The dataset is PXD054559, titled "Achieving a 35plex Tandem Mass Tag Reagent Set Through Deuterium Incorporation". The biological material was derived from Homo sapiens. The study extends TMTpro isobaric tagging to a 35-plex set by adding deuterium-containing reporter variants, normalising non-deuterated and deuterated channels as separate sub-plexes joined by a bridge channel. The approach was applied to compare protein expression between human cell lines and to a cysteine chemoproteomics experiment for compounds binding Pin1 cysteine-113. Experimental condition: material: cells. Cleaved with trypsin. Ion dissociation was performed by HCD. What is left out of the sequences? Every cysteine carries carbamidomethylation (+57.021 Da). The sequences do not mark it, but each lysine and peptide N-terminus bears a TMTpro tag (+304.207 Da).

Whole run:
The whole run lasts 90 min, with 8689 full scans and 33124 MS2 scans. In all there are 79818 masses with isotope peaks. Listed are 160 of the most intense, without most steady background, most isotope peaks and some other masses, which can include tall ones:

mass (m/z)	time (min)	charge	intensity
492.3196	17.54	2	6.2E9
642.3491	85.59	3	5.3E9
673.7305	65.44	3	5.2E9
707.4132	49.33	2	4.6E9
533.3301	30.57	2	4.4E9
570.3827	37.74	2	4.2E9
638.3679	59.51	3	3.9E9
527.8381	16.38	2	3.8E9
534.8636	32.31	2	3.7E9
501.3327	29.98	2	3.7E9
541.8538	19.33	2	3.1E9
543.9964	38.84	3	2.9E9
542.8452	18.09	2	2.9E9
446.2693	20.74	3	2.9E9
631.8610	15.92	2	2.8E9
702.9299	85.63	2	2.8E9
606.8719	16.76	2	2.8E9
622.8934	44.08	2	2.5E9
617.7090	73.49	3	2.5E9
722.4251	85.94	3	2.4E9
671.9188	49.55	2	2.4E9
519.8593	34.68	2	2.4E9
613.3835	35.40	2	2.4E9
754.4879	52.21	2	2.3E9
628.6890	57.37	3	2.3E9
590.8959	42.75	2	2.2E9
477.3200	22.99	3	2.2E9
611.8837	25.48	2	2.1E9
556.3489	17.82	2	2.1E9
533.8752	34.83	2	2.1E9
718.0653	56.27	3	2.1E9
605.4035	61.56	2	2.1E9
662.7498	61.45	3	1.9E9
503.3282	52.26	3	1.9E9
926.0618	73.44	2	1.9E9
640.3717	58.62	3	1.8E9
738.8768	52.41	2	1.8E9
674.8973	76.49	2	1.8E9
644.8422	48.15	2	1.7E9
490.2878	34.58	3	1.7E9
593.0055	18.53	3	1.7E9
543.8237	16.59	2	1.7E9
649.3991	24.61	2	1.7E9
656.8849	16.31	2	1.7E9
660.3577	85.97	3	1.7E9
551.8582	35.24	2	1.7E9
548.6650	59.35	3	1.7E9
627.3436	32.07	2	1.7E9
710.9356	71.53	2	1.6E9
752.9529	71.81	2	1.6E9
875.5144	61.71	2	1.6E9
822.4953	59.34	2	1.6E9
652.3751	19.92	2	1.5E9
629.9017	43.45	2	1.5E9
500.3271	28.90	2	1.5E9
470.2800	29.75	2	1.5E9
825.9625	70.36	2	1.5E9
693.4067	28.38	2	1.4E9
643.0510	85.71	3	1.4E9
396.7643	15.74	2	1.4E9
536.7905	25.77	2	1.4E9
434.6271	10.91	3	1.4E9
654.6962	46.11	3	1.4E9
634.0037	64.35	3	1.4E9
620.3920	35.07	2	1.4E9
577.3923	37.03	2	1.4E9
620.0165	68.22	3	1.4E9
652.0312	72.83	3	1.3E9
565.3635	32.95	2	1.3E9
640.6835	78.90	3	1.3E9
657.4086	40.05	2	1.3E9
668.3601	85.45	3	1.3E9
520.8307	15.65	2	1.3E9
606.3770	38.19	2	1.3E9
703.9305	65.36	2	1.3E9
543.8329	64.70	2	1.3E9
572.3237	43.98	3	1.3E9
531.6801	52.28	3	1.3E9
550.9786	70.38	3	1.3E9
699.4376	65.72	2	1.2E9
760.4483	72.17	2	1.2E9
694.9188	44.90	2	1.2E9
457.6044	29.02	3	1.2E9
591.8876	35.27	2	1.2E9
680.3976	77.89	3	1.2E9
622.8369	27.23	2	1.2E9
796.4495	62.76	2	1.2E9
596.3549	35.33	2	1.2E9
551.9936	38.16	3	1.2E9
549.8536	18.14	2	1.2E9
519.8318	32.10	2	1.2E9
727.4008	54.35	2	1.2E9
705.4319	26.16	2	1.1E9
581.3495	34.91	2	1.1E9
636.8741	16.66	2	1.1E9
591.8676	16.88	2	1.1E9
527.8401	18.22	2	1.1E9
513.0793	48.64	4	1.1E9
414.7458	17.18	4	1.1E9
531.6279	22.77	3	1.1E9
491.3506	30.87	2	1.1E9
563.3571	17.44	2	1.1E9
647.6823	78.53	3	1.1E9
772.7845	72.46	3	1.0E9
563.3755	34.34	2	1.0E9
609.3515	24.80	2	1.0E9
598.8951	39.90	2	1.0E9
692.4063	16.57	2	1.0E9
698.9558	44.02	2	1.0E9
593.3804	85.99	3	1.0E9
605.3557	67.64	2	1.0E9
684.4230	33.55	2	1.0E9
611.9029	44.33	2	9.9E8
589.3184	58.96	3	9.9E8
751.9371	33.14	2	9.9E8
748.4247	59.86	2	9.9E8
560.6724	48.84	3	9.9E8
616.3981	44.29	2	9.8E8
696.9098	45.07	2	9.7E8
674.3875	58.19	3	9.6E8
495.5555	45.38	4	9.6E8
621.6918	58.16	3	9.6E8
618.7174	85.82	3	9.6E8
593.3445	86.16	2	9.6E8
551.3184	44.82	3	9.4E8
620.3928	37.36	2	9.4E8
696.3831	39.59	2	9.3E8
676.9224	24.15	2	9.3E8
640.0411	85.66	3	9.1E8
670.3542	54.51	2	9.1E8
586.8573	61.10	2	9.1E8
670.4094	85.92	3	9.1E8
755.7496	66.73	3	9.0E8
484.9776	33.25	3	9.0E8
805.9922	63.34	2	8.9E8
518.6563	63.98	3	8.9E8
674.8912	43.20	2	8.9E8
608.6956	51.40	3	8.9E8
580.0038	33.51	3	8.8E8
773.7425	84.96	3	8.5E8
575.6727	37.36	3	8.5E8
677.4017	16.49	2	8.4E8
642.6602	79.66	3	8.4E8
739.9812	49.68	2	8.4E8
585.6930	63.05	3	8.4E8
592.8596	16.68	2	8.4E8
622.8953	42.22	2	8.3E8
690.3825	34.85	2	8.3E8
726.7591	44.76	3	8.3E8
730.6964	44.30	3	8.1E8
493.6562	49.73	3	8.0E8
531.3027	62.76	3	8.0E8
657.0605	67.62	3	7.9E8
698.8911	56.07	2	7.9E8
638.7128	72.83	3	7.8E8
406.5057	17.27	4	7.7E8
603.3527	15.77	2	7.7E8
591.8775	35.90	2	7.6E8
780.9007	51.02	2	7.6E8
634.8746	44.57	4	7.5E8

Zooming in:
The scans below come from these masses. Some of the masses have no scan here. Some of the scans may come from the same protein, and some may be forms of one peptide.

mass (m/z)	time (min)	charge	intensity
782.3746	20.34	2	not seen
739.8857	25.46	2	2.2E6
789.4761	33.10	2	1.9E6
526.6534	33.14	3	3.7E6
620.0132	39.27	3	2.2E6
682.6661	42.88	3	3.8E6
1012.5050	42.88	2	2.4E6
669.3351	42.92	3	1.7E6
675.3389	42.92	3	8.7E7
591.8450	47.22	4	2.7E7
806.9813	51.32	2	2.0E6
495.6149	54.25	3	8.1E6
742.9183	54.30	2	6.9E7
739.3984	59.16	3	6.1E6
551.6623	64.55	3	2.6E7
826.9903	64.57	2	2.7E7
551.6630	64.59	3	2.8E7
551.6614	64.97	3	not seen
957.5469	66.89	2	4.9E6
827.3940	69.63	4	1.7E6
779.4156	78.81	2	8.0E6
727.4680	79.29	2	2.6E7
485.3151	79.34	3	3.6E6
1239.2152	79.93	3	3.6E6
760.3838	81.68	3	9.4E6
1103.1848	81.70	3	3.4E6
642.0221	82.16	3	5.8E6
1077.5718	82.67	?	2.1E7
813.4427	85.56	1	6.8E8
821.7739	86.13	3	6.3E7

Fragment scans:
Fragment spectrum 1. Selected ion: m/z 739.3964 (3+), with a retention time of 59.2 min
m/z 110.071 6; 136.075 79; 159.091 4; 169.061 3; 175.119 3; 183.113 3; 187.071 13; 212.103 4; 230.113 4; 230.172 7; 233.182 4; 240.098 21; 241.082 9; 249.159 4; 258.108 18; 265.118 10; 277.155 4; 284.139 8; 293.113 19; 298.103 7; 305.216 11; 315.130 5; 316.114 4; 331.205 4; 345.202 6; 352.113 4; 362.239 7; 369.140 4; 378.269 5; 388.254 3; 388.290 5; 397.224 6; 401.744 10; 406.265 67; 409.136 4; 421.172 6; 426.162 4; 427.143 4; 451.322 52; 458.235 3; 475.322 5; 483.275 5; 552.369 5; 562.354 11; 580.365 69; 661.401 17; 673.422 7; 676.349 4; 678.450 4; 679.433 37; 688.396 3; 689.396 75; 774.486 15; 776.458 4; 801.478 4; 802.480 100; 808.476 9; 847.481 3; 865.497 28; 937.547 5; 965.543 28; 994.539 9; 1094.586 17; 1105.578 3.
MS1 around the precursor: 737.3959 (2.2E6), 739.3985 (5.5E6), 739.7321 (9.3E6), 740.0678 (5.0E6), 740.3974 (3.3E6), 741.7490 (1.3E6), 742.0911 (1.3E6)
Identified fragments: [(451.32, "y1"), (580.37, "y2"), (679.43, "y3"), (808.48, "y4"), (865.50, "y5"), (994.54, "y6"), (406.27, "b1"), (689.40, "b3"), (802.48, "b4"), (965.54, "b5"), (1094.59, "b6"), (562.35, "y2-H2O"), (847.48, "y5-H2O"), (1105.58, "y7-NH3"), (378.27, "a1"), (475.32, "a2"), (661.40, "a3"), (774.49, "a4"), (937.55, "a5"), (169.06, "int. EG-H2O"), (187.07, "int. EG"), (230.11, "int. EQ-CO"), (240.10, "int. EQ-H2O"), (249.16, "int. LY-CO"), (258.11, "int. EQ"), (265.12, "int. YE-CO"), (277.16, "int. LY"), (284.14, "int. PW"), (293.11, "int. YE"), (298.10, "int. EGE-H2O"), (315.13, "int. QEG"), (316.11, "int. EGE"), (397.22, "int. PWL"), (421.17, "int. YEQ"), (136.08, "imm. Y"), (159.09, "imm. W"), (305.22, "intact tag")]
Putative peptide: TPWLYEQEGEVEK (confidence 0.99)
From: Pericentriolar material 1 protein (PCM1, Q15154)

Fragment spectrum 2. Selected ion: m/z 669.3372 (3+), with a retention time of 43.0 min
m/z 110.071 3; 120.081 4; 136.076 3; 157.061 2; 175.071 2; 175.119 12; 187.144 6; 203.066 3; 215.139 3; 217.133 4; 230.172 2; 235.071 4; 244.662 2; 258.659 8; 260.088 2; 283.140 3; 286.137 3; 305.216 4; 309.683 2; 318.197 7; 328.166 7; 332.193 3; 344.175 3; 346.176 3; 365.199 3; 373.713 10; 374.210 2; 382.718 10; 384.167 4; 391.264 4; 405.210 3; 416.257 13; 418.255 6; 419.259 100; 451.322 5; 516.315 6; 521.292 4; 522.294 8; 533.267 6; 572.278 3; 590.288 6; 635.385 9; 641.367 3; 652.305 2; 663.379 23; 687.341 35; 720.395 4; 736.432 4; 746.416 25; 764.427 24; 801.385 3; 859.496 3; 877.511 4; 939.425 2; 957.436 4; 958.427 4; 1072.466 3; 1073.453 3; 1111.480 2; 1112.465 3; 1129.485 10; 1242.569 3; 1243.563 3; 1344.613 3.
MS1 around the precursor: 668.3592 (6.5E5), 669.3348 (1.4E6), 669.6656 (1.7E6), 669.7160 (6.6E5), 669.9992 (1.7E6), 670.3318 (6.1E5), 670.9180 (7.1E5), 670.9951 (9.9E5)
Identified fragments: [(175.12, "y1"), (405.21, "y3"), (533.27, "y4"), (590.29, "y5"), (687.34, "y6"), (344.18, "y6^2"), (801.39, "y7"), (957.44, "y9"), (1072.47, "y10"), (1129.49, "y11"), (1242.57, "y12"), (419.26, "b1"), (516.32, "b2"), (663.38, "b3"), (764.43, "b4"), (877.51, "b5"), (572.28, "y5-H2O"), (939.43, "y9-H2O"), (1111.48, "y11-H2O"), (1112.47, "y11-NH3"), (746.42, "b4-H2O"), (859.50, "b5-H2O"), (391.26, "a1"), (635.39, "a3"), (736.43, "a4"), (157.06, "int. SS(-h2o)"), (175.07, "int. DS-CO"), (187.14, "int. TL-CO"), (203.07, "int. DS"), (215.14, "int. TL"), (260.09, "int. GDS"), (283.14, "int. PGQ"), (286.14, "int. LGD"), (328.17, "int. PFT-H2O"), (346.18, "int. PFT"), (120.08, "imm. F"), (305.22, "intact tag"), (1243.56, "y12 isotope")]
Putative peptide: NPFTLGDSS(-h2o)NPGQTER (confidence 0.40) / NPFTLGDS(-h2o)SNPGQTER (confidence 0.40) / NPFTLGD(-h2o)SSNPGQTER (confidence 0.05)
The doubt is over which residue is modified.
From: Zinc finger protein ZPR1 (ZPR1, O75312)

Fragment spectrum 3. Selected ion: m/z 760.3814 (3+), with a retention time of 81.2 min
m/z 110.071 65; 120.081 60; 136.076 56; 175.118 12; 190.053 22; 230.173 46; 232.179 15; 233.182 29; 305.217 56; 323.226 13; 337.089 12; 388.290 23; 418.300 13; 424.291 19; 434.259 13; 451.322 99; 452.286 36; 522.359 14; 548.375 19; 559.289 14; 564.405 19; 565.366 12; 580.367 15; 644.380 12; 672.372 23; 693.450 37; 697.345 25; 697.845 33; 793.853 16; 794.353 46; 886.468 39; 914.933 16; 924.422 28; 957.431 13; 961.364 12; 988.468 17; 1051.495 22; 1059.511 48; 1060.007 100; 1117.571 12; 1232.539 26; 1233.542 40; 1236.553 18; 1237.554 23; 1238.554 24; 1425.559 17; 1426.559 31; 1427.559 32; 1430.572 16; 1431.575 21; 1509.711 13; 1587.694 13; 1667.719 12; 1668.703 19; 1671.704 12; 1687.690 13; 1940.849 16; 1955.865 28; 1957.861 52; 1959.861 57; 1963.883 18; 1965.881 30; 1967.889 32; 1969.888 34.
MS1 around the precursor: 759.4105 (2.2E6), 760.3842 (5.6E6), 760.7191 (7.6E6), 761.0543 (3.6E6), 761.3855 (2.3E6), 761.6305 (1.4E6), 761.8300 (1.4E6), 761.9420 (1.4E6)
Identified fragments: no ion series assigned
Putative peptide: no peptide assigned

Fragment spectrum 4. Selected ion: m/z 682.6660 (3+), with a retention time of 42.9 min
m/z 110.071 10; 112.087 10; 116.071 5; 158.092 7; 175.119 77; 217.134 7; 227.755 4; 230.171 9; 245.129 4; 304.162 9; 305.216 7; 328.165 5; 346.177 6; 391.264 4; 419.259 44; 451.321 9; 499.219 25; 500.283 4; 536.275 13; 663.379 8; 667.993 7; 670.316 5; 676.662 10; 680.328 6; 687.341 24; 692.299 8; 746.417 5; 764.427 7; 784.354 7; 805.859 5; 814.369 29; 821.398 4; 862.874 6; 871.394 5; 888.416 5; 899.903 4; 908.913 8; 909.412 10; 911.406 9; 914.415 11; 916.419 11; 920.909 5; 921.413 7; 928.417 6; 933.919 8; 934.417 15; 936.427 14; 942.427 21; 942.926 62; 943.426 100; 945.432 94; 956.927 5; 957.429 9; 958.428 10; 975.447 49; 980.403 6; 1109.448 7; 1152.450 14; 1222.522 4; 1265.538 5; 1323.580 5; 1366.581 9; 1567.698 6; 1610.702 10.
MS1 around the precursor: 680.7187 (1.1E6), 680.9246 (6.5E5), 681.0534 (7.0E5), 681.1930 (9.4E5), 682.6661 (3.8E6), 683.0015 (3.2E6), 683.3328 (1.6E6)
Identified fragments: [(175.12, "y1"), (304.16, "y2"), (687.34, "y6"), (888.42, "y8"), (975.45, "y9"), (814.37, "y15^2"), (419.26, "b1"), (663.38, "b3"), (764.43, "b4"), (158.09, "y1-NH3"), (670.32, "y6-NH3"), (784.35, "y7-NH3"), (871.39, "y8-NH3"), (957.43, "y9-H2O"), (958.43, "y9-NH3"), (1152.45, "y11-NH3"), (1265.54, "y12-NH3"), (1366.58, "y13-NH3"), (1610.70, "y15-NH3"), (805.86, "y15-NH3^2"), (746.42, "b4-H2O"), (391.26, "a1"), (676.66, "prec-H2O^3"), (328.17, "int. PFT-H2O"), (346.18, "int. PFT"), (112.09, "imm. R-NH3"), (305.22, "intact tag")]
Putative peptide: NPFTLGDSSNPGQTER with a sodium ion in place of a proton (+21.982 Da) (unlocalised) (confidence 0.90)
From: Zinc finger protein ZPR1 (ZPR1, O75312)

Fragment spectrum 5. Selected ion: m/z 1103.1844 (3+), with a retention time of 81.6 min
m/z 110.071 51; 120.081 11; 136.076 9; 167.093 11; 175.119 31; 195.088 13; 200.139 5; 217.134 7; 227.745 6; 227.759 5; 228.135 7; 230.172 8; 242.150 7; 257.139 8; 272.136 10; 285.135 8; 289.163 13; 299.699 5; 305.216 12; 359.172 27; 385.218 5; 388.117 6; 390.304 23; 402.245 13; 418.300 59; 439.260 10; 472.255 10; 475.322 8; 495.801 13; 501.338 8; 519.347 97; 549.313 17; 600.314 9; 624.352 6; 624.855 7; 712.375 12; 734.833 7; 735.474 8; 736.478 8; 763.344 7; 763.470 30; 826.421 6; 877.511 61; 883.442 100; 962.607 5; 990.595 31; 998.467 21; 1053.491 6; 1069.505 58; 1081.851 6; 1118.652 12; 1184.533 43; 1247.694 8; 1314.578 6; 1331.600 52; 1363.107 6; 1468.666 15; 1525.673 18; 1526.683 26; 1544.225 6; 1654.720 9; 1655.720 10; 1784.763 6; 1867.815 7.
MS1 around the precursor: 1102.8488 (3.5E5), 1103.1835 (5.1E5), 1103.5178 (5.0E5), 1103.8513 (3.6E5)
Identified fragments: [(175.12, "y1"), (289.16, "y2"), (402.25, "y3"), (549.31, "y4"), (712.38, "y5"), (826.42, "y6"), (883.44, "y7"), (998.47, "y8"), (1069.51, "y9"), (1184.53, "y10"), (1331.60, "y11"), (1468.67, "y12"), (734.83, "y12^2"), (1525.67, "y13"), (763.34, "y13^2"), (1654.72, "y14"), (418.30, "b1"), (519.35, "b2"), (763.47, "b4"), (877.51, "b5"), (990.60, "b6"), (1118.65, "b7"), (1247.69, "b8"), (272.14, "y2-NH3"), (385.22, "y3-NH3"), (1314.58, "y11-NH3"), (501.34, "b2-H2O"), (1053.49, "b15-NH3^2"), (390.30, "a1"), (735.47, "a4"), (167.09, "int. GH-CO"), (195.09, "int. GH"), (200.14, "int. NL-CO"), (228.14, "int. NL"), (242.15, "int. LQ"), (257.14, "int. HF-CO"), (285.14, "int. HF"), (359.17, "int. PFN"), (472.26, "int. PFNL"), (600.31, "int. PFNLQ"), (110.07, "imm. H"), (120.08, "imm. F"), (136.08, "imm. Y"), (305.22, "intact tag"), (736.48, "a4 isotope"), (1526.68, "y13 isotope"), (1655.72, "y14 isotope")]
Putative peptide: ITPFNLQEEM(ox)EEGHFDADGNYFLNR via the M+1 peak (confidence 0.99)
From: CD2 antigen cytoplasmic tail-binding protein 2 (CD2BP2, O95400)

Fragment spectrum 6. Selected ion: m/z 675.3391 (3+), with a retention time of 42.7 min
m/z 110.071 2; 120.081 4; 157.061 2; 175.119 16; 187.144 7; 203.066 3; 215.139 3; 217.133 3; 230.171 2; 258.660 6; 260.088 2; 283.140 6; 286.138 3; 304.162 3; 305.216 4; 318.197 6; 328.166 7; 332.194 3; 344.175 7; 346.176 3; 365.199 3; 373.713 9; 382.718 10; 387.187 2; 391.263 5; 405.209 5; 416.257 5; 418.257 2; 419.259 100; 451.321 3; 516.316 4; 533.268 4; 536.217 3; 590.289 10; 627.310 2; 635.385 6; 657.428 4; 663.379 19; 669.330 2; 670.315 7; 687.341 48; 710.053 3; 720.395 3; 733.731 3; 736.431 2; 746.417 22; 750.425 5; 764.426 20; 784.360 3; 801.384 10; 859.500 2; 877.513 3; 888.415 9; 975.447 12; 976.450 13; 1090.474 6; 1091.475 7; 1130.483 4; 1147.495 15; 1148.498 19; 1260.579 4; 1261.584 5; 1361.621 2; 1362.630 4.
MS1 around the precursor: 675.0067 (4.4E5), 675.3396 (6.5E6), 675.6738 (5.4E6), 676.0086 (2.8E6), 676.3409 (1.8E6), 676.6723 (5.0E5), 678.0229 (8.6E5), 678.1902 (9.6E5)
Relative to scan 4, this peptide measures about 21.98 Da lighter. The peaks in common include that scan's b1, b3, b4, y1, y2, y6, y8 and y9.
Identified fragments: [(175.12, "y1"), (304.16, "y2"), (405.21, "y3"), (533.27, "y4"), (590.29, "y5"), (687.34, "y6"), (344.18, "y6^2"), (801.38, "y7"), (888.42, "y8"), (975.45, "y9"), (1090.47, "y10"), (1147.50, "y11"), (1260.58, "y12"), (1361.62, "y13"), (419.26, "b1"), (516.32, "b2"), (663.38, "b3"), (764.43, "b4"), (877.51, "b5"), (670.32, "y6-NH3"), (784.36, "y7-NH3"), (746.42, "b4-H2O"), (859.50, "b5-H2O"), (391.26, "a1"), (635.39, "a3"), (736.43, "a4"), (669.33, "prec-H2O^3"), (187.14, "int. TL-CO"), (203.07, "int. DS"), (215.14, "int. TL"), (260.09, "int. GDS"), (283.14, "int. PGQ"), (286.14, "int. LGD"), (328.17, "int. PFT-H2O"), (346.18, "int. PFT"), (387.19, "int. TLGD"), (120.08, "imm. F"), (305.22, "intact tag"), (976.45, "y9 isotope"), (1091.48, "y10 isotope"), (1148.50, "y11 isotope"), (1261.58, "y12 isotope")]
Putative peptide: NPFTLGDSSNPGQTER (confidence 0.99)
From: Zinc finger protein ZPR1 (ZPR1, O75312)

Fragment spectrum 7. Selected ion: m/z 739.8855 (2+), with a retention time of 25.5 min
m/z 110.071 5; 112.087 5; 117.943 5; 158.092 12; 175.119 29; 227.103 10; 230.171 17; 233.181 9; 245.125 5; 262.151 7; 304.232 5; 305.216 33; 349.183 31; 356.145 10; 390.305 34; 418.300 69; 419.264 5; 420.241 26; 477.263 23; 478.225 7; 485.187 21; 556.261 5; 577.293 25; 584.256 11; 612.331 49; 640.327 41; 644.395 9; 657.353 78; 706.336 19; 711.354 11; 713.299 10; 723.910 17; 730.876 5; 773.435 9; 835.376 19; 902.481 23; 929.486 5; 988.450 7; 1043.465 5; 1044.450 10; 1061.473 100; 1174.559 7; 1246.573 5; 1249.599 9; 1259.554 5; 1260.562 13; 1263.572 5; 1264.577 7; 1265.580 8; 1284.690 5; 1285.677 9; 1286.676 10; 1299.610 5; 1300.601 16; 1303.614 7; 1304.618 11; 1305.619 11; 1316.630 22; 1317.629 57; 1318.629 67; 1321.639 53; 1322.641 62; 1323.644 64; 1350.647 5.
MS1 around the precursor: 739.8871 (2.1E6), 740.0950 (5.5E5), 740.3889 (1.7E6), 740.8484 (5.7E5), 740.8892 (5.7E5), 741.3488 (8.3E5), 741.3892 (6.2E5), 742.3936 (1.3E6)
Identified fragments: [(175.12, "y1"), (262.15, "y2"), (349.18, "y3"), (478.23, "y4"), (577.29, "y5"), (706.34, "y6"), (835.38, "y7"), (1061.47, "y9"), (418.30, "b1"), (644.40, "b3"), (773.44, "b4"), (902.48, "b5"), (158.09, "y1-NH3"), (245.13, "y2-NH3"), (1043.47, "y9-H2O"), (1044.45, "y9-NH3"), (390.31, "a1"), (730.88, "prec-H2O^2"), (356.15, "int. PEE"), (485.19, "int. PEEE"), (584.26, "int. PEEEV"), (713.30, "int. PEEEVE"), (112.09, "imm. R-NH3"), (305.22, "intact tag")]
Putative peptide: LPEEEVESSR (confidence 0.99)
From: Pericentriolar material 1 protein (PCM1, Q15154)

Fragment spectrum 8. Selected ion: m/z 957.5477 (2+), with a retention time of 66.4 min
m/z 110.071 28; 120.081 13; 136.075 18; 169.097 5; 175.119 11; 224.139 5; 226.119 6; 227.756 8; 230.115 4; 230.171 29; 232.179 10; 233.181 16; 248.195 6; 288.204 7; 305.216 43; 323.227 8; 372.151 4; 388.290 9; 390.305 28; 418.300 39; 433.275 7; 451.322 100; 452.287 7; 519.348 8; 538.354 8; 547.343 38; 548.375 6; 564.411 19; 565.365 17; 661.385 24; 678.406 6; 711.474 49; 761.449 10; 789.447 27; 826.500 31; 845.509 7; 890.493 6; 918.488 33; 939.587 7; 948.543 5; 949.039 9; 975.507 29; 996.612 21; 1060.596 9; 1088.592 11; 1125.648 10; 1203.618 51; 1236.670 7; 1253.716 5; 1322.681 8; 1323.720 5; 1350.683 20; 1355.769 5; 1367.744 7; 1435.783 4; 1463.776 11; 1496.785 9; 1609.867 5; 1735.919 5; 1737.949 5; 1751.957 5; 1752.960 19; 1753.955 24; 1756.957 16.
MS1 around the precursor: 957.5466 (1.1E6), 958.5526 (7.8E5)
Identified fragments: [(451.32, "y1"), (564.41, "y2"), (711.47, "y3"), (826.50, "y4"), (939.59, "y5"), (996.61, "y6"), (1125.65, "y7"), (1253.72, "y8"), (1367.74, "y9"), (1496.79, "y10"), (418.30, "b1"), (547.34, "b2"), (661.39, "b3"), (789.45, "b4"), (918.49, "b5"), (975.51, "b6"), (1088.59, "b7"), (1203.62, "b8"), (1350.68, "b9"), (1463.78, "b10"), (1236.67, "y8-NH3"), (390.31, "a1"), (519.35, "a2"), (761.45, "a4"), (890.49, "a5"), (1060.60, "a7"), (1435.78, "a10"), (948.54, "prec-H2O^2"), (949.04, "prec-NH3^2"), (372.15, "int. ENQ"), (120.08, "imm. F"), (305.22, "intact tag")]
Putative peptide: LENQEGIDFIK (confidence 0.99)
From: Spindle and kinetochore-associated protein 3 (SKA3, Q8IX90)

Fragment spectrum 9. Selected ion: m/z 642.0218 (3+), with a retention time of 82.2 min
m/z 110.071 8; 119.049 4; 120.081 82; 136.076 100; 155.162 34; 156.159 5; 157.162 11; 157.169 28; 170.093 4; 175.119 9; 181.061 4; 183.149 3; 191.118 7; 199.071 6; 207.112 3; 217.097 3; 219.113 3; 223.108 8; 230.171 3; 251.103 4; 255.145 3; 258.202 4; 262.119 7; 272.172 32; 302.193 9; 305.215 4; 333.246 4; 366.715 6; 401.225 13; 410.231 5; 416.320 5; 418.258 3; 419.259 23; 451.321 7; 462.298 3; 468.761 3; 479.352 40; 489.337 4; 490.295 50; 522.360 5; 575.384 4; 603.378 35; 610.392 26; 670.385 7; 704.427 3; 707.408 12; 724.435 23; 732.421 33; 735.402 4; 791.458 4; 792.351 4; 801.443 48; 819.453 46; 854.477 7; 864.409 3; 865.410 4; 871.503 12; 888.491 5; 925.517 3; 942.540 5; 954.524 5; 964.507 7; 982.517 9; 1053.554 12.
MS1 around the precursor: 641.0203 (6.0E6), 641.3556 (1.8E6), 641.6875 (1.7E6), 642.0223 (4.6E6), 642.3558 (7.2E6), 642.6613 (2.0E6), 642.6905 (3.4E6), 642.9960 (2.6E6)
Identified fragments: [(451.32, "y1"), (419.26, "b1"), (490.30, "b2"), (603.38, "b3"), (732.42, "b4"), (819.45, "b5"), (982.52, "b6"), (801.44, "b5-H2O"), (964.51, "b6-H2O"), (462.30, "a2"), (575.38, "a3"), (704.43, "a4"), (791.46, "a5"), (954.52, "a6"), (223.11, "int. SY-CO"), (251.10, "int. SY"), (136.08, "imm. Y"), (305.22, "intact tag")]
Putative peptide: NALESYTYNIK (confidence 0.90)
From: Heat shock-related 70 kDa protein 2 (HSPA2, P54652)

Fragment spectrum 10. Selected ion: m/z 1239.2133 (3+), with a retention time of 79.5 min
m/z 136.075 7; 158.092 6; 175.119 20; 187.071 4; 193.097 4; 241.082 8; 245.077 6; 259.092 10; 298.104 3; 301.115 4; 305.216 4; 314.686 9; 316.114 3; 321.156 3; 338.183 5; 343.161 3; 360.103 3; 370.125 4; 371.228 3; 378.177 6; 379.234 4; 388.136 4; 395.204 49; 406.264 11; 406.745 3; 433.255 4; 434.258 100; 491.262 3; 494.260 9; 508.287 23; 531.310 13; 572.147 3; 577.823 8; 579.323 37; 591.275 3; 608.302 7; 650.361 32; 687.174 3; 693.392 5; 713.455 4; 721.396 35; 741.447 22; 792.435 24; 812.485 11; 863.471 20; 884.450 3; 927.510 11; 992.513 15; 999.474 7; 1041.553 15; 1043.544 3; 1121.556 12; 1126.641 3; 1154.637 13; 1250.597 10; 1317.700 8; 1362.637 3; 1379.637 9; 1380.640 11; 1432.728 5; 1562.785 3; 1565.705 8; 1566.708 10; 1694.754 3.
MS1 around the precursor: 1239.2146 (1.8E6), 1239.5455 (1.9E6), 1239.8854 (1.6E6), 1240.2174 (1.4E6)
Identified fragments: [(175.12, "y1"), (338.18, "y2"), (395.20, "y3"), (508.29, "y4"), (579.32, "y5"), (650.36, "y6"), (721.40, "y7"), (792.44, "y8"), (863.47, "y9"), (992.51, "y10"), (1121.56, "y11"), (1250.60, "y12"), (1379.64, "y13"), (1565.71, "y15"), (1694.75, "y16"), (434.26, "b1"), (531.31, "b2"), (741.45, "b4"), (812.49, "b5"), (927.51, "b6"), (1041.55, "b7"), (1154.64, "b8"), (1317.70, "b9"), (1432.73, "b10"), (158.09, "y1-NH3"), (321.16, "y2-NH3"), (378.18, "y3-NH3"), (491.26, "y4-NH3"), (406.26, "a1"), (713.46, "a4"), (1126.64, "a8"), (187.07, "int. AD"), (241.08, "int. EE-H2O"), (245.08, "int. DE"), (259.09, "int. EE"), (298.10, "int. EGE-H2O"), (301.12, "int. ADN"), (316.11, "int. EGE"), (343.16, "int. DNL"), (360.10, "int. DED"), (370.13, "int. EEE-H2O"), (379.23, "int. PPLA"), (388.14, "int. EEE"), (494.26, "int. PPLAD"), (608.30, "int. PPLADN"), (136.08, "imm. Y"), (305.22, "intact tag"), (1380.64, "y13 isotope"), (1566.71, "y15 isotope")]
Putative peptide: EPPLADNLYDEDDDDEGEEEEEAAAAAIGYR (confidence 0.99)
From: NAD-dependent protein deacetylase sirtuin-1 (SIRT1, Q96EB6)

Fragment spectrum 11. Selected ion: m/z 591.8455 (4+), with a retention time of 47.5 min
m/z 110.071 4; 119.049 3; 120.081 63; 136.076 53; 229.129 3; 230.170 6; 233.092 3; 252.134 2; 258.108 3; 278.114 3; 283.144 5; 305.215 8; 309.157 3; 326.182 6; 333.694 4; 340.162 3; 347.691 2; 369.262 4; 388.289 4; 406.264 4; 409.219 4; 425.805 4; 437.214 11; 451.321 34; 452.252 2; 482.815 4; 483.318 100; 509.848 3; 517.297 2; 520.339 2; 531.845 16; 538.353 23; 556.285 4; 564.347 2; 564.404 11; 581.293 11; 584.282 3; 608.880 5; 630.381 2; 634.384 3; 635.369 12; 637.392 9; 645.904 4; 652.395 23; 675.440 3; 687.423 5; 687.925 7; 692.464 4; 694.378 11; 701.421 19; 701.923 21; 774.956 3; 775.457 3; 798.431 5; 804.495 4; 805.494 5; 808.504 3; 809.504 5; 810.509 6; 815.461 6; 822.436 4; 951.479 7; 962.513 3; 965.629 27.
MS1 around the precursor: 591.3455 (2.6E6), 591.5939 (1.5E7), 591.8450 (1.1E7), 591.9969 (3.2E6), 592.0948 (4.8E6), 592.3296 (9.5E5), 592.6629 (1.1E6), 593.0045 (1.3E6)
Identified fragments: [(451.32, "y1"), (538.35, "y2"), (652.40, "y3"), (815.46, "y4"), (369.26, "b1^2"), (425.81, "b2^2"), (965.63, "b3"), (483.32, "b3^2"), (531.85, "b4^2"), (608.88, "b6^2"), (637.39, "b7^2"), (701.42, "b8^2"), (774.96, "b9^2"), (520.34, "y2-H2O"), (634.38, "y3-H2O"), (635.37, "y3-NH3"), (798.43, "y4-NH3"), (252.13, "int. PPG"), (278.11, "int. YN"), (309.16, "int. PPGG"), (340.16, "int. PGGQ"), (437.21, "int. PPGGQ"), (584.28, "int. PPGGQF"), (120.08, "imm. F"), (136.08, "imm. Y"), (305.22, "intact tag"), (701.92, "b8^2 isotope"), (775.46, "b9^2 isotope")]
Putative peptide: KLDPPGGQFYNSK via the M+1 peak (confidence 0.99)
From: CD2 antigen cytoplasmic tail-binding protein 2 (CD2BP2, O95400)

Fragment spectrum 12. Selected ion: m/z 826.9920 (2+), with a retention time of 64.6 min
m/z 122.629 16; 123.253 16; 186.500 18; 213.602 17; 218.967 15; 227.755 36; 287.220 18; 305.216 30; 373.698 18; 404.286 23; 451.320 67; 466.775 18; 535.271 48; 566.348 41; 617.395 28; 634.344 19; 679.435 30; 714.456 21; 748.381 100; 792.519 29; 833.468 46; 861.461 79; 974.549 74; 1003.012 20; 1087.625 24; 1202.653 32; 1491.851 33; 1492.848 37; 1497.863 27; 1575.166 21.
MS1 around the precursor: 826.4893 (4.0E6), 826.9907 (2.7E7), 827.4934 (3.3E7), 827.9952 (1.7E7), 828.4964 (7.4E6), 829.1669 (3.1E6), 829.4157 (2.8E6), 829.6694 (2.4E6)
Identified fragments: [(451.32, "y1"), (566.35, "y2"), (679.44, "y3"), (792.52, "y4"), (535.27, "b2"), (634.34, "b3"), (748.38, "b4"), (861.46, "b5"), (974.55, "b6"), (1087.63, "b7"), (1202.65, "b8"), (833.47, "a5"), (305.22, "intact tag")]
Putative peptide: DDVNILLDK (confidence 0.99)
From: Spindle and kinetochore-associated protein 3 (SKA3, Q8IX90)

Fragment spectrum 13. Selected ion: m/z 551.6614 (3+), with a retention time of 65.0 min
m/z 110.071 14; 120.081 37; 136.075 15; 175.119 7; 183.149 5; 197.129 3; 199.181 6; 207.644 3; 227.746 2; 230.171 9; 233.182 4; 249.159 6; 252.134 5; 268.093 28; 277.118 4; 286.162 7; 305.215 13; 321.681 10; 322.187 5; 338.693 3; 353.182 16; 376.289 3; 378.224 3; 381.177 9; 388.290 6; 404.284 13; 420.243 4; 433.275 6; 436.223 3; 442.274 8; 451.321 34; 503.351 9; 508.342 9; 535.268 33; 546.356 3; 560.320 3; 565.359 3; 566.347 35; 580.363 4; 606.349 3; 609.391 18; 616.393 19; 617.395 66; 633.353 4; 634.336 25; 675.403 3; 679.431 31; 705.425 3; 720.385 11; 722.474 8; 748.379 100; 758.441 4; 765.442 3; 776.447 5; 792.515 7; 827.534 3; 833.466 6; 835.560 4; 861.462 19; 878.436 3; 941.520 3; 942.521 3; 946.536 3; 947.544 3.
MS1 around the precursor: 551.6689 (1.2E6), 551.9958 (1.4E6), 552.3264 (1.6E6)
The same neutral mass as scan 12, at another charge and at about the same time. Recurring here: that scan's b2, b3, b4, b5, y1, y2, y3 and y4.
Identified fragments: [(451.32, "y1"), (566.35, "y2"), (679.43, "y3"), (792.52, "y4"), (420.24, "b1"), (535.27, "b2"), (634.34, "b3"), (748.38, "b4"), (861.46, "b5"), (720.39, "a4"), (833.47, "a5"), (305.22, "intact tag")]
Putative peptide: DDVNILLDK (confidence 0.99)
From: Spindle and kinetochore-associated protein 3 (SKA3, Q8IX90)

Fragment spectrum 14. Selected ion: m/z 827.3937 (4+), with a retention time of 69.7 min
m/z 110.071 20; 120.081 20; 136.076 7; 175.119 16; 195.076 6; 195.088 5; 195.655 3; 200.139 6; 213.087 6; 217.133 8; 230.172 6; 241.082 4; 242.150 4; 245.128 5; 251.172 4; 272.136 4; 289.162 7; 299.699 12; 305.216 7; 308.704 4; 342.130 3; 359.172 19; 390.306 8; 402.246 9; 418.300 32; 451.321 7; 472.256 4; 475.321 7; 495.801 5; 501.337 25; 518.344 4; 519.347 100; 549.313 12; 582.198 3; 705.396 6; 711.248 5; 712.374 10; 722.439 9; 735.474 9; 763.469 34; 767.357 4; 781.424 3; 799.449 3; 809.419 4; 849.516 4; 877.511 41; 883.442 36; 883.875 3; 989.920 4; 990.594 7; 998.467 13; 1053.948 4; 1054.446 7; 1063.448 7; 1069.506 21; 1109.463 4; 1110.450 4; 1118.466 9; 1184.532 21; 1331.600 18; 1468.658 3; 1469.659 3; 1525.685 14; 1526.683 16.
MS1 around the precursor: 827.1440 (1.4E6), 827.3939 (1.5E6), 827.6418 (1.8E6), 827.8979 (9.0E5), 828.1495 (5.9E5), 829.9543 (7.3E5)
Identified fragments: [(175.12, "y1"), (289.16, "y2"), (402.25, "y3"), (549.31, "y4"), (712.37, "y5"), (883.44, "y7"), (998.47, "y8"), (1069.51, "y9"), (1184.53, "y10"), (1331.60, "y11"), (1468.66, "y12"), (1525.69, "y13"), (418.30, "b1"), (519.35, "b2"), (763.47, "b4"), (877.51, "b5"), (990.59, "b6"), (272.14, "y2-NH3"), (883.88, "y15-NH3^2"), (501.34, "b2-H2O"), (390.31, "a1"), (735.47, "a4"), (849.52, "a5"), (195.09, "int. GH"), (217.13, "int. PF-CO"), (242.15, "int. LQ"), (245.13, "int. PF"), (359.17, "int. PFN"), (472.26, "int. PFNL"), (110.07, "imm. H"), (120.08, "imm. F"), (136.08, "imm. Y"), (305.22, "intact tag"), (1469.66, "y12 isotope"), (1526.68, "y13 isotope")]
Putative peptide: ITPFNLQEEM(ox)EEGHFDADGNYFLNR (confidence 0.99)
From: CD2 antigen cytoplasmic tail-binding protein 2 (CD2BP2, O95400)

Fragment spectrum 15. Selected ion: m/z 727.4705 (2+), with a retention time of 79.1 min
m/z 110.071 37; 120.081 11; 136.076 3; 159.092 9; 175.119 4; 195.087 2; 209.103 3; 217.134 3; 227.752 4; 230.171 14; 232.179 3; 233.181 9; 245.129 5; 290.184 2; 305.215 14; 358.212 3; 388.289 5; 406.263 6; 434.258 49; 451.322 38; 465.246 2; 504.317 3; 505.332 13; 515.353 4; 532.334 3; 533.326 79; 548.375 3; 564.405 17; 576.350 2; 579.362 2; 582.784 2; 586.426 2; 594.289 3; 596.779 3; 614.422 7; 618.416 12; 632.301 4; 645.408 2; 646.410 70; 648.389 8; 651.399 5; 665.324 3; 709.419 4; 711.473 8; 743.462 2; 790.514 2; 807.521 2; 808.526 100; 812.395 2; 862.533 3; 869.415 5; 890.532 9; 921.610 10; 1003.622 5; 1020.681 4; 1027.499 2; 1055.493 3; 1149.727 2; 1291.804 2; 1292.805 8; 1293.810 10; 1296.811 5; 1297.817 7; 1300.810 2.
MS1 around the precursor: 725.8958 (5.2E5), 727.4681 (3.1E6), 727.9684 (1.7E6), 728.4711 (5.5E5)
Identified fragments: [(451.32, "y1"), (564.41, "y2"), (711.47, "y3"), (808.53, "y4"), (921.61, "y5"), (1020.68, "y6"), (434.26, "b1"), (533.33, "b2"), (646.41, "b3"), (743.46, "b4"), (890.53, "b5"), (1003.62, "b6"), (790.51, "y4-H2O"), (406.26, "a1"), (505.33, "a2"), (618.42, "a3"), (862.53, "a5"), (217.13, "int. PF-CO"), (245.13, "int. PF"), (358.21, "int. IPF"), (120.08, "imm. F"), (305.22, "intact tag")]
Putative peptide: EVIPFLK (confidence 0.99)
From: Pericentriolar material 1 protein (PCM1, Q15154) (or a close relative)

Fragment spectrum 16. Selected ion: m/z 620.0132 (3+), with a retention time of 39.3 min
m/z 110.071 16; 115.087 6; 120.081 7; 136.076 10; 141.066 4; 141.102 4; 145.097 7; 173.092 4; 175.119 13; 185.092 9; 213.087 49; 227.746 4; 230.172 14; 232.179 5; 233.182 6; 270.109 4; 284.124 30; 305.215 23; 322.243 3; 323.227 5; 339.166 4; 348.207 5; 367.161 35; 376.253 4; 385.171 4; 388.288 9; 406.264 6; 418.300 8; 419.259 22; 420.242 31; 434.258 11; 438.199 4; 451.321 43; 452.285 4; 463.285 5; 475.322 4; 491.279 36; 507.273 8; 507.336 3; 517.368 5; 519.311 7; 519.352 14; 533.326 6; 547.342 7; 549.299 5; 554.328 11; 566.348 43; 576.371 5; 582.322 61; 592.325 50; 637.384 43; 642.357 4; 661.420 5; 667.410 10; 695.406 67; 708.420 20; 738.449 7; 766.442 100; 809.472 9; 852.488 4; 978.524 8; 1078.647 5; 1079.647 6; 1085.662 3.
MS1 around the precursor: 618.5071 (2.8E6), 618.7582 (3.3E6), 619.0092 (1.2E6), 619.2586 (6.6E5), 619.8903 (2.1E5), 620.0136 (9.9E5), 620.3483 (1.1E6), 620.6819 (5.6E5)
Identified fragments: [(451.32, "y1"), (566.35, "y2"), (637.38, "y3"), (708.42, "y4"), (809.47, "y5"), (419.26, "b1"), (582.32, "b2"), (695.41, "b3"), (766.44, "b4"), (978.52, "b6"), (554.33, "a2"), (667.41, "a3"), (738.45, "a4"), (145.10, "int. AT-CO"), (173.09, "int. AT"), (185.09, "int. PD-CO"), (213.09, "int. PD"), (284.12, "int. APD"), (385.17, "int. PDAT"), (136.08, "imm. Y"), (305.22, "intact tag")]
Putative peptide: NYLAPDATAADK (confidence 0.99)
From: AF4/FMR2 family member 4 (AFF4, Q9UHB7)

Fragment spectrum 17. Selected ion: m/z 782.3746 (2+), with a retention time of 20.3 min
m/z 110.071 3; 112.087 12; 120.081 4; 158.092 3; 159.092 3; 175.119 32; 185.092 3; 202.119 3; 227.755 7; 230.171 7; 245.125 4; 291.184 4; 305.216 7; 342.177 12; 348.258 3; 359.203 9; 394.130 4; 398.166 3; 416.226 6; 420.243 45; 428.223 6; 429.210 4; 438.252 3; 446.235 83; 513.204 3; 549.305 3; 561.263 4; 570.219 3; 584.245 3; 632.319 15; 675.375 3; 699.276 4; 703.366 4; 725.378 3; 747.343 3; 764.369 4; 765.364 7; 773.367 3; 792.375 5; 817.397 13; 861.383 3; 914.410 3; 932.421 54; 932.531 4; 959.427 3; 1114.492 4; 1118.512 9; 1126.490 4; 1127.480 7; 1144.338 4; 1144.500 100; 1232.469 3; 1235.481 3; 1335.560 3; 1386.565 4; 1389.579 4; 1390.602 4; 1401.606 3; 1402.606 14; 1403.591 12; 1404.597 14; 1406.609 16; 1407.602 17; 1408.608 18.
Identified fragments: [(175.12, "y1"), (359.20, "y3"), (446.24, "y4"), (561.26, "y5"), (747.34, "y6"), (861.38, "y7"), (932.42, "y8"), (1144.50, "y10"), (420.24, "b1"), (632.32, "b3"), (703.37, "b4"), (817.40, "b5"), (1118.51, "b7"), (158.09, "y1-NH3"), (245.13, "y2-NH3"), (342.18, "y3-NH3"), (428.22, "y4-H2O"), (429.21, "y4-NH3"), (914.41, "y8-H2O"), (1126.49, "y10-H2O"), (1127.48, "y10-NH3"), (773.37, "prec-H2O^2"), (185.09, "int. SP"), (398.17, "int. PDAN"), (584.25, "int. PDANW"), (699.28, "int. PDANWD"), (112.09, "imm. R-NH3"), (159.09, "imm. W"), (305.22, "intact tag")]
Putative peptide: DPDANWDSPSR (confidence 0.99)
From: AF4/FMR2 family member 4 (AFF4, Q9UHB7)

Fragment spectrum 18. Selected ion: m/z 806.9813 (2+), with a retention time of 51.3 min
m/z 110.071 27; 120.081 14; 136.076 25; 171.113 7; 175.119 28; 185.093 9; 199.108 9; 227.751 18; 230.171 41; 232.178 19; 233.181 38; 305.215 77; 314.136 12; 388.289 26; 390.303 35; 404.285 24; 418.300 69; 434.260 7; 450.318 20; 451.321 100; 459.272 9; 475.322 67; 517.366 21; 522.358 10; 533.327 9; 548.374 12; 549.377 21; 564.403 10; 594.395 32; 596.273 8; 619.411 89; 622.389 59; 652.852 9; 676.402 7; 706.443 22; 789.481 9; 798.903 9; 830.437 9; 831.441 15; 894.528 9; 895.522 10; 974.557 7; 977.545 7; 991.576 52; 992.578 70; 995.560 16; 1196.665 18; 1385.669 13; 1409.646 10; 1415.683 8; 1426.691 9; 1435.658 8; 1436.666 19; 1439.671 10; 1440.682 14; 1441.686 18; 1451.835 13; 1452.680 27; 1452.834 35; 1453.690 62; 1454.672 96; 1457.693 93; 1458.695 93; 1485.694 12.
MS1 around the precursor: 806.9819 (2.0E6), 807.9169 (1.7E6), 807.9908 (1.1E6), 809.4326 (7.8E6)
Identified fragments: [(451.32, "y1"), (522.36, "y2"), (619.41, "y3"), (706.44, "y4"), (894.53, "y6"), (991.58, "y7"), (418.30, "b1"), (475.32, "b2"), (622.39, "b3"), (789.48, "y5-H2O"), (974.56, "y7-NH3"), (390.30, "a1"), (594.40, "a3"), (120.08, "imm. F"), (305.22, "intact tag")]
Putative peptide: IGFPSTSPAK (confidence 0.99)
From: CAP-Gly domain-containing linker protein 2 (CLIP2, Q9UDT6)

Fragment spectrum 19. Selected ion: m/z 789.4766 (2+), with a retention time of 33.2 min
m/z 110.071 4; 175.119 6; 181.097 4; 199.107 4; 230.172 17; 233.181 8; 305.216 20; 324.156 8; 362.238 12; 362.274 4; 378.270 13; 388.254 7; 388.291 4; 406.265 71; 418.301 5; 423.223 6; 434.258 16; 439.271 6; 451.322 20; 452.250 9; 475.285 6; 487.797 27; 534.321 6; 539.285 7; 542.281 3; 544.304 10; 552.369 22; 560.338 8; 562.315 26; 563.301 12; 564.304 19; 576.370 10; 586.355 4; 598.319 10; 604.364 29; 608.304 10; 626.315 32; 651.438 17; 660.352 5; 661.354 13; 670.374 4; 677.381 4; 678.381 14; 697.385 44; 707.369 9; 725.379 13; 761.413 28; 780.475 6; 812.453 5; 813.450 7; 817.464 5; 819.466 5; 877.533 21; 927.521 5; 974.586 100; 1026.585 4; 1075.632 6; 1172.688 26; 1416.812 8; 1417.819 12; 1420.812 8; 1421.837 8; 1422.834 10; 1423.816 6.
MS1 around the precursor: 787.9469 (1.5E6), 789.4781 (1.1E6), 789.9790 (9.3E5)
Identified fragments: [(451.32, "y1"), (552.37, "y2"), (651.44, "y3"), (780.48, "y4"), (877.53, "y5"), (439.27, "y5^2"), (974.59, "y6"), (487.80, "y6^2"), (1075.63, "y7"), (1172.69, "y8"), (406.27, "b1"), (604.36, "b3"), (927.52, "b6"), (1026.59, "b7"), (586.36, "b3-H2O"), (378.27, "a1"), (576.37, "a3"), (181.10, "int. PT-H2O"), (199.11, "int. PT"), (324.16, "int. PPE"), (423.22, "int. PPEV"), (305.22, "intact tag")]
Putative peptide: TPTPPEVTK (confidence 0.99)
From: Spindle and kinetochore-associated protein 3 (SKA3, Q8IX90)

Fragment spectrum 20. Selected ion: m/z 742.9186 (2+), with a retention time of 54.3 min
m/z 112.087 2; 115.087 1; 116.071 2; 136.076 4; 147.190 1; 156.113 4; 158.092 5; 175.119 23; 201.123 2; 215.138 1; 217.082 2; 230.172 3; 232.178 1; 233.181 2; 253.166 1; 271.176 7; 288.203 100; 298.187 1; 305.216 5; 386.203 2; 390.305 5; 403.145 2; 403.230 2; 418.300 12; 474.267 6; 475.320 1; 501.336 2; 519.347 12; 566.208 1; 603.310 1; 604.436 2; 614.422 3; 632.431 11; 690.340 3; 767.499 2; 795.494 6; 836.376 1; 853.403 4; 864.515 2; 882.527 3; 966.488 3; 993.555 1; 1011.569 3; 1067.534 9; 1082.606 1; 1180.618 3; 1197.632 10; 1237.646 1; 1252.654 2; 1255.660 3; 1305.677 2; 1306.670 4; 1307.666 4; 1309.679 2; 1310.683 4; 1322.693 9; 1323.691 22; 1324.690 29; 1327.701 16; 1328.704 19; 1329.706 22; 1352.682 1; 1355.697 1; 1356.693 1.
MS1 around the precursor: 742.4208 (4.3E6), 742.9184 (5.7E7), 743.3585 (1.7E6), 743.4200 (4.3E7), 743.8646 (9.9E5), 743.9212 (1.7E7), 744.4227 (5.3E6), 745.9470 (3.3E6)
Identified fragments: [(175.12, "y1"), (288.20, "y2"), (403.23, "y3"), (474.27, "y4"), (603.31, "y5"), (690.34, "y6"), (853.40, "y7"), (966.49, "y8"), (1067.53, "y9"), (418.30, "b1"), (519.35, "b2"), (632.43, "b3"), (795.49, "b4"), (882.53, "b5"), (1011.57, "b6"), (1082.61, "b7"), (1197.63, "b8"), (158.09, "y1-NH3"), (271.18, "y2-NH3"), (386.20, "y3-NH3"), (836.38, "y7-NH3"), (501.34, "b2-H2O"), (614.42, "b3-H2O"), (864.52, "b5-H2O"), (993.56, "b6-H2O"), (390.31, "a1"), (604.44, "a3"), (767.50, "a4"), (215.14, "int. TI"), (217.08, "int. SE"), (403.15, "int. SEAD"), (112.09, "imm. R-NH3"), (136.08, "imm. Y"), (305.22, "intact tag")]
Putative peptide: LTIYSEADLR (confidence 0.99)
From: Pericentriolar material 1 protein (PCM1, Q15154)

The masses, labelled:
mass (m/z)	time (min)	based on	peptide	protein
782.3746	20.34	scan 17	DPDANWDSPSR	AFF4
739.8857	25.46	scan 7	LPEEEVESSR	PCM1
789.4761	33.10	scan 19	TPTPPEVTK	SKA3
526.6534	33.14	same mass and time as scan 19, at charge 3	TPTPPEVTK	SKA3
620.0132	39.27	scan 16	NYLAPDATAADK	AFF4
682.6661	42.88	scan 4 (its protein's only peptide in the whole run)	NPFTLGDSSNPGQTER plus a sodium ion in place of a proton (+21.982 Da), site not determined	ZPR1 (rests on one peptide)
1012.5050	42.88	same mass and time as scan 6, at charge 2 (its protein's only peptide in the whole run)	NPFTLGDSSNPGQTER	ZPR1 (rests on one peptide)
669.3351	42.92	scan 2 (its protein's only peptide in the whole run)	NPFTLGDSS(-h2o)NPGQTER (site uncertain)	ZPR1 (rests on one peptide)
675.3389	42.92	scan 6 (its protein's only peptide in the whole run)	NPFTLGDSSNPGQTER	ZPR1 (rests on one peptide)
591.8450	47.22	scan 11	KLDPPGGQFYNSK via the M+1 peak	CD2BP2
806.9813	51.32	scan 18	IGFPSTSPAK	CLIP2
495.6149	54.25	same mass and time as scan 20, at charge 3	LTIYSEADLR	PCM1
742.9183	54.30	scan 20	LTIYSEADLR	PCM1
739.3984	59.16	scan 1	TPWLYEQEGEVEK	PCM1
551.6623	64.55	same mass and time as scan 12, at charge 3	DDVNILLDK	SKA3
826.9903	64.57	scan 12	DDVNILLDK	SKA3
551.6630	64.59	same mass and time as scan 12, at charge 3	DDVNILLDK	SKA3
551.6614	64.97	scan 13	DDVNILLDK	SKA3
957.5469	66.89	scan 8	LENQEGIDFIK	SKA3
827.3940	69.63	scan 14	ITPFNLQEEM(ox)EEGHFDADGNYFLNR	CD2BP2
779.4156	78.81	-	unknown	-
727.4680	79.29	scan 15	EVIPFLK	PCM1 (or a close relative)
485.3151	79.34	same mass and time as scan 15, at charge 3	EVIPFLK	PCM1 (or a close relative)
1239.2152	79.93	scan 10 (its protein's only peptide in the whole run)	EPPLADNLYDEDDDDEGEEEEEAAAAAIGYR	SIRT1 (rests on one peptide)
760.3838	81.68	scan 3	unknown	-
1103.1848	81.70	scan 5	ITPFNLQEEM(ox)EEGHFDADGNYFLNR via the M+1 peak	CD2BP2
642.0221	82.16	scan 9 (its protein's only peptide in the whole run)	NALESYTYNIK	HSPA2 (rests on one peptide)
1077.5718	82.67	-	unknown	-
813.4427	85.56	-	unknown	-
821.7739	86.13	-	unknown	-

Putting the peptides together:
- Scans 1, 7, 15 and 20: 4 peptides of Pericentriolar material 1 protein (PCM1, Q15154). These scans cover residues 1199-1221, 1603-1609 and 1973-1982 of its 2024 residues. 1 of the peptides could also come from a close relative.
- Scans 5, 11 and 14: 2 peptides of CD2 antigen cytoplasmic tail-binding protein 2 (CD2BP2, O95400). These scans cover residues 87-111 and 321-333 of its 341 residues.
- Scans 8, 12, 13 and 19: 3 peptides of Spindle and kinetochore-associated protein 3 (SKA3, Q8IX90). These scans cover residues 56-64, 67-77 and 358-366 of its 412 residues.
- Scans 16 and 17: 2 peptides of AF4/FMR2 family member 4 (AFF4, Q9UHB7). These scans cover residues 215-225 and 985-996 of its 1163 residues.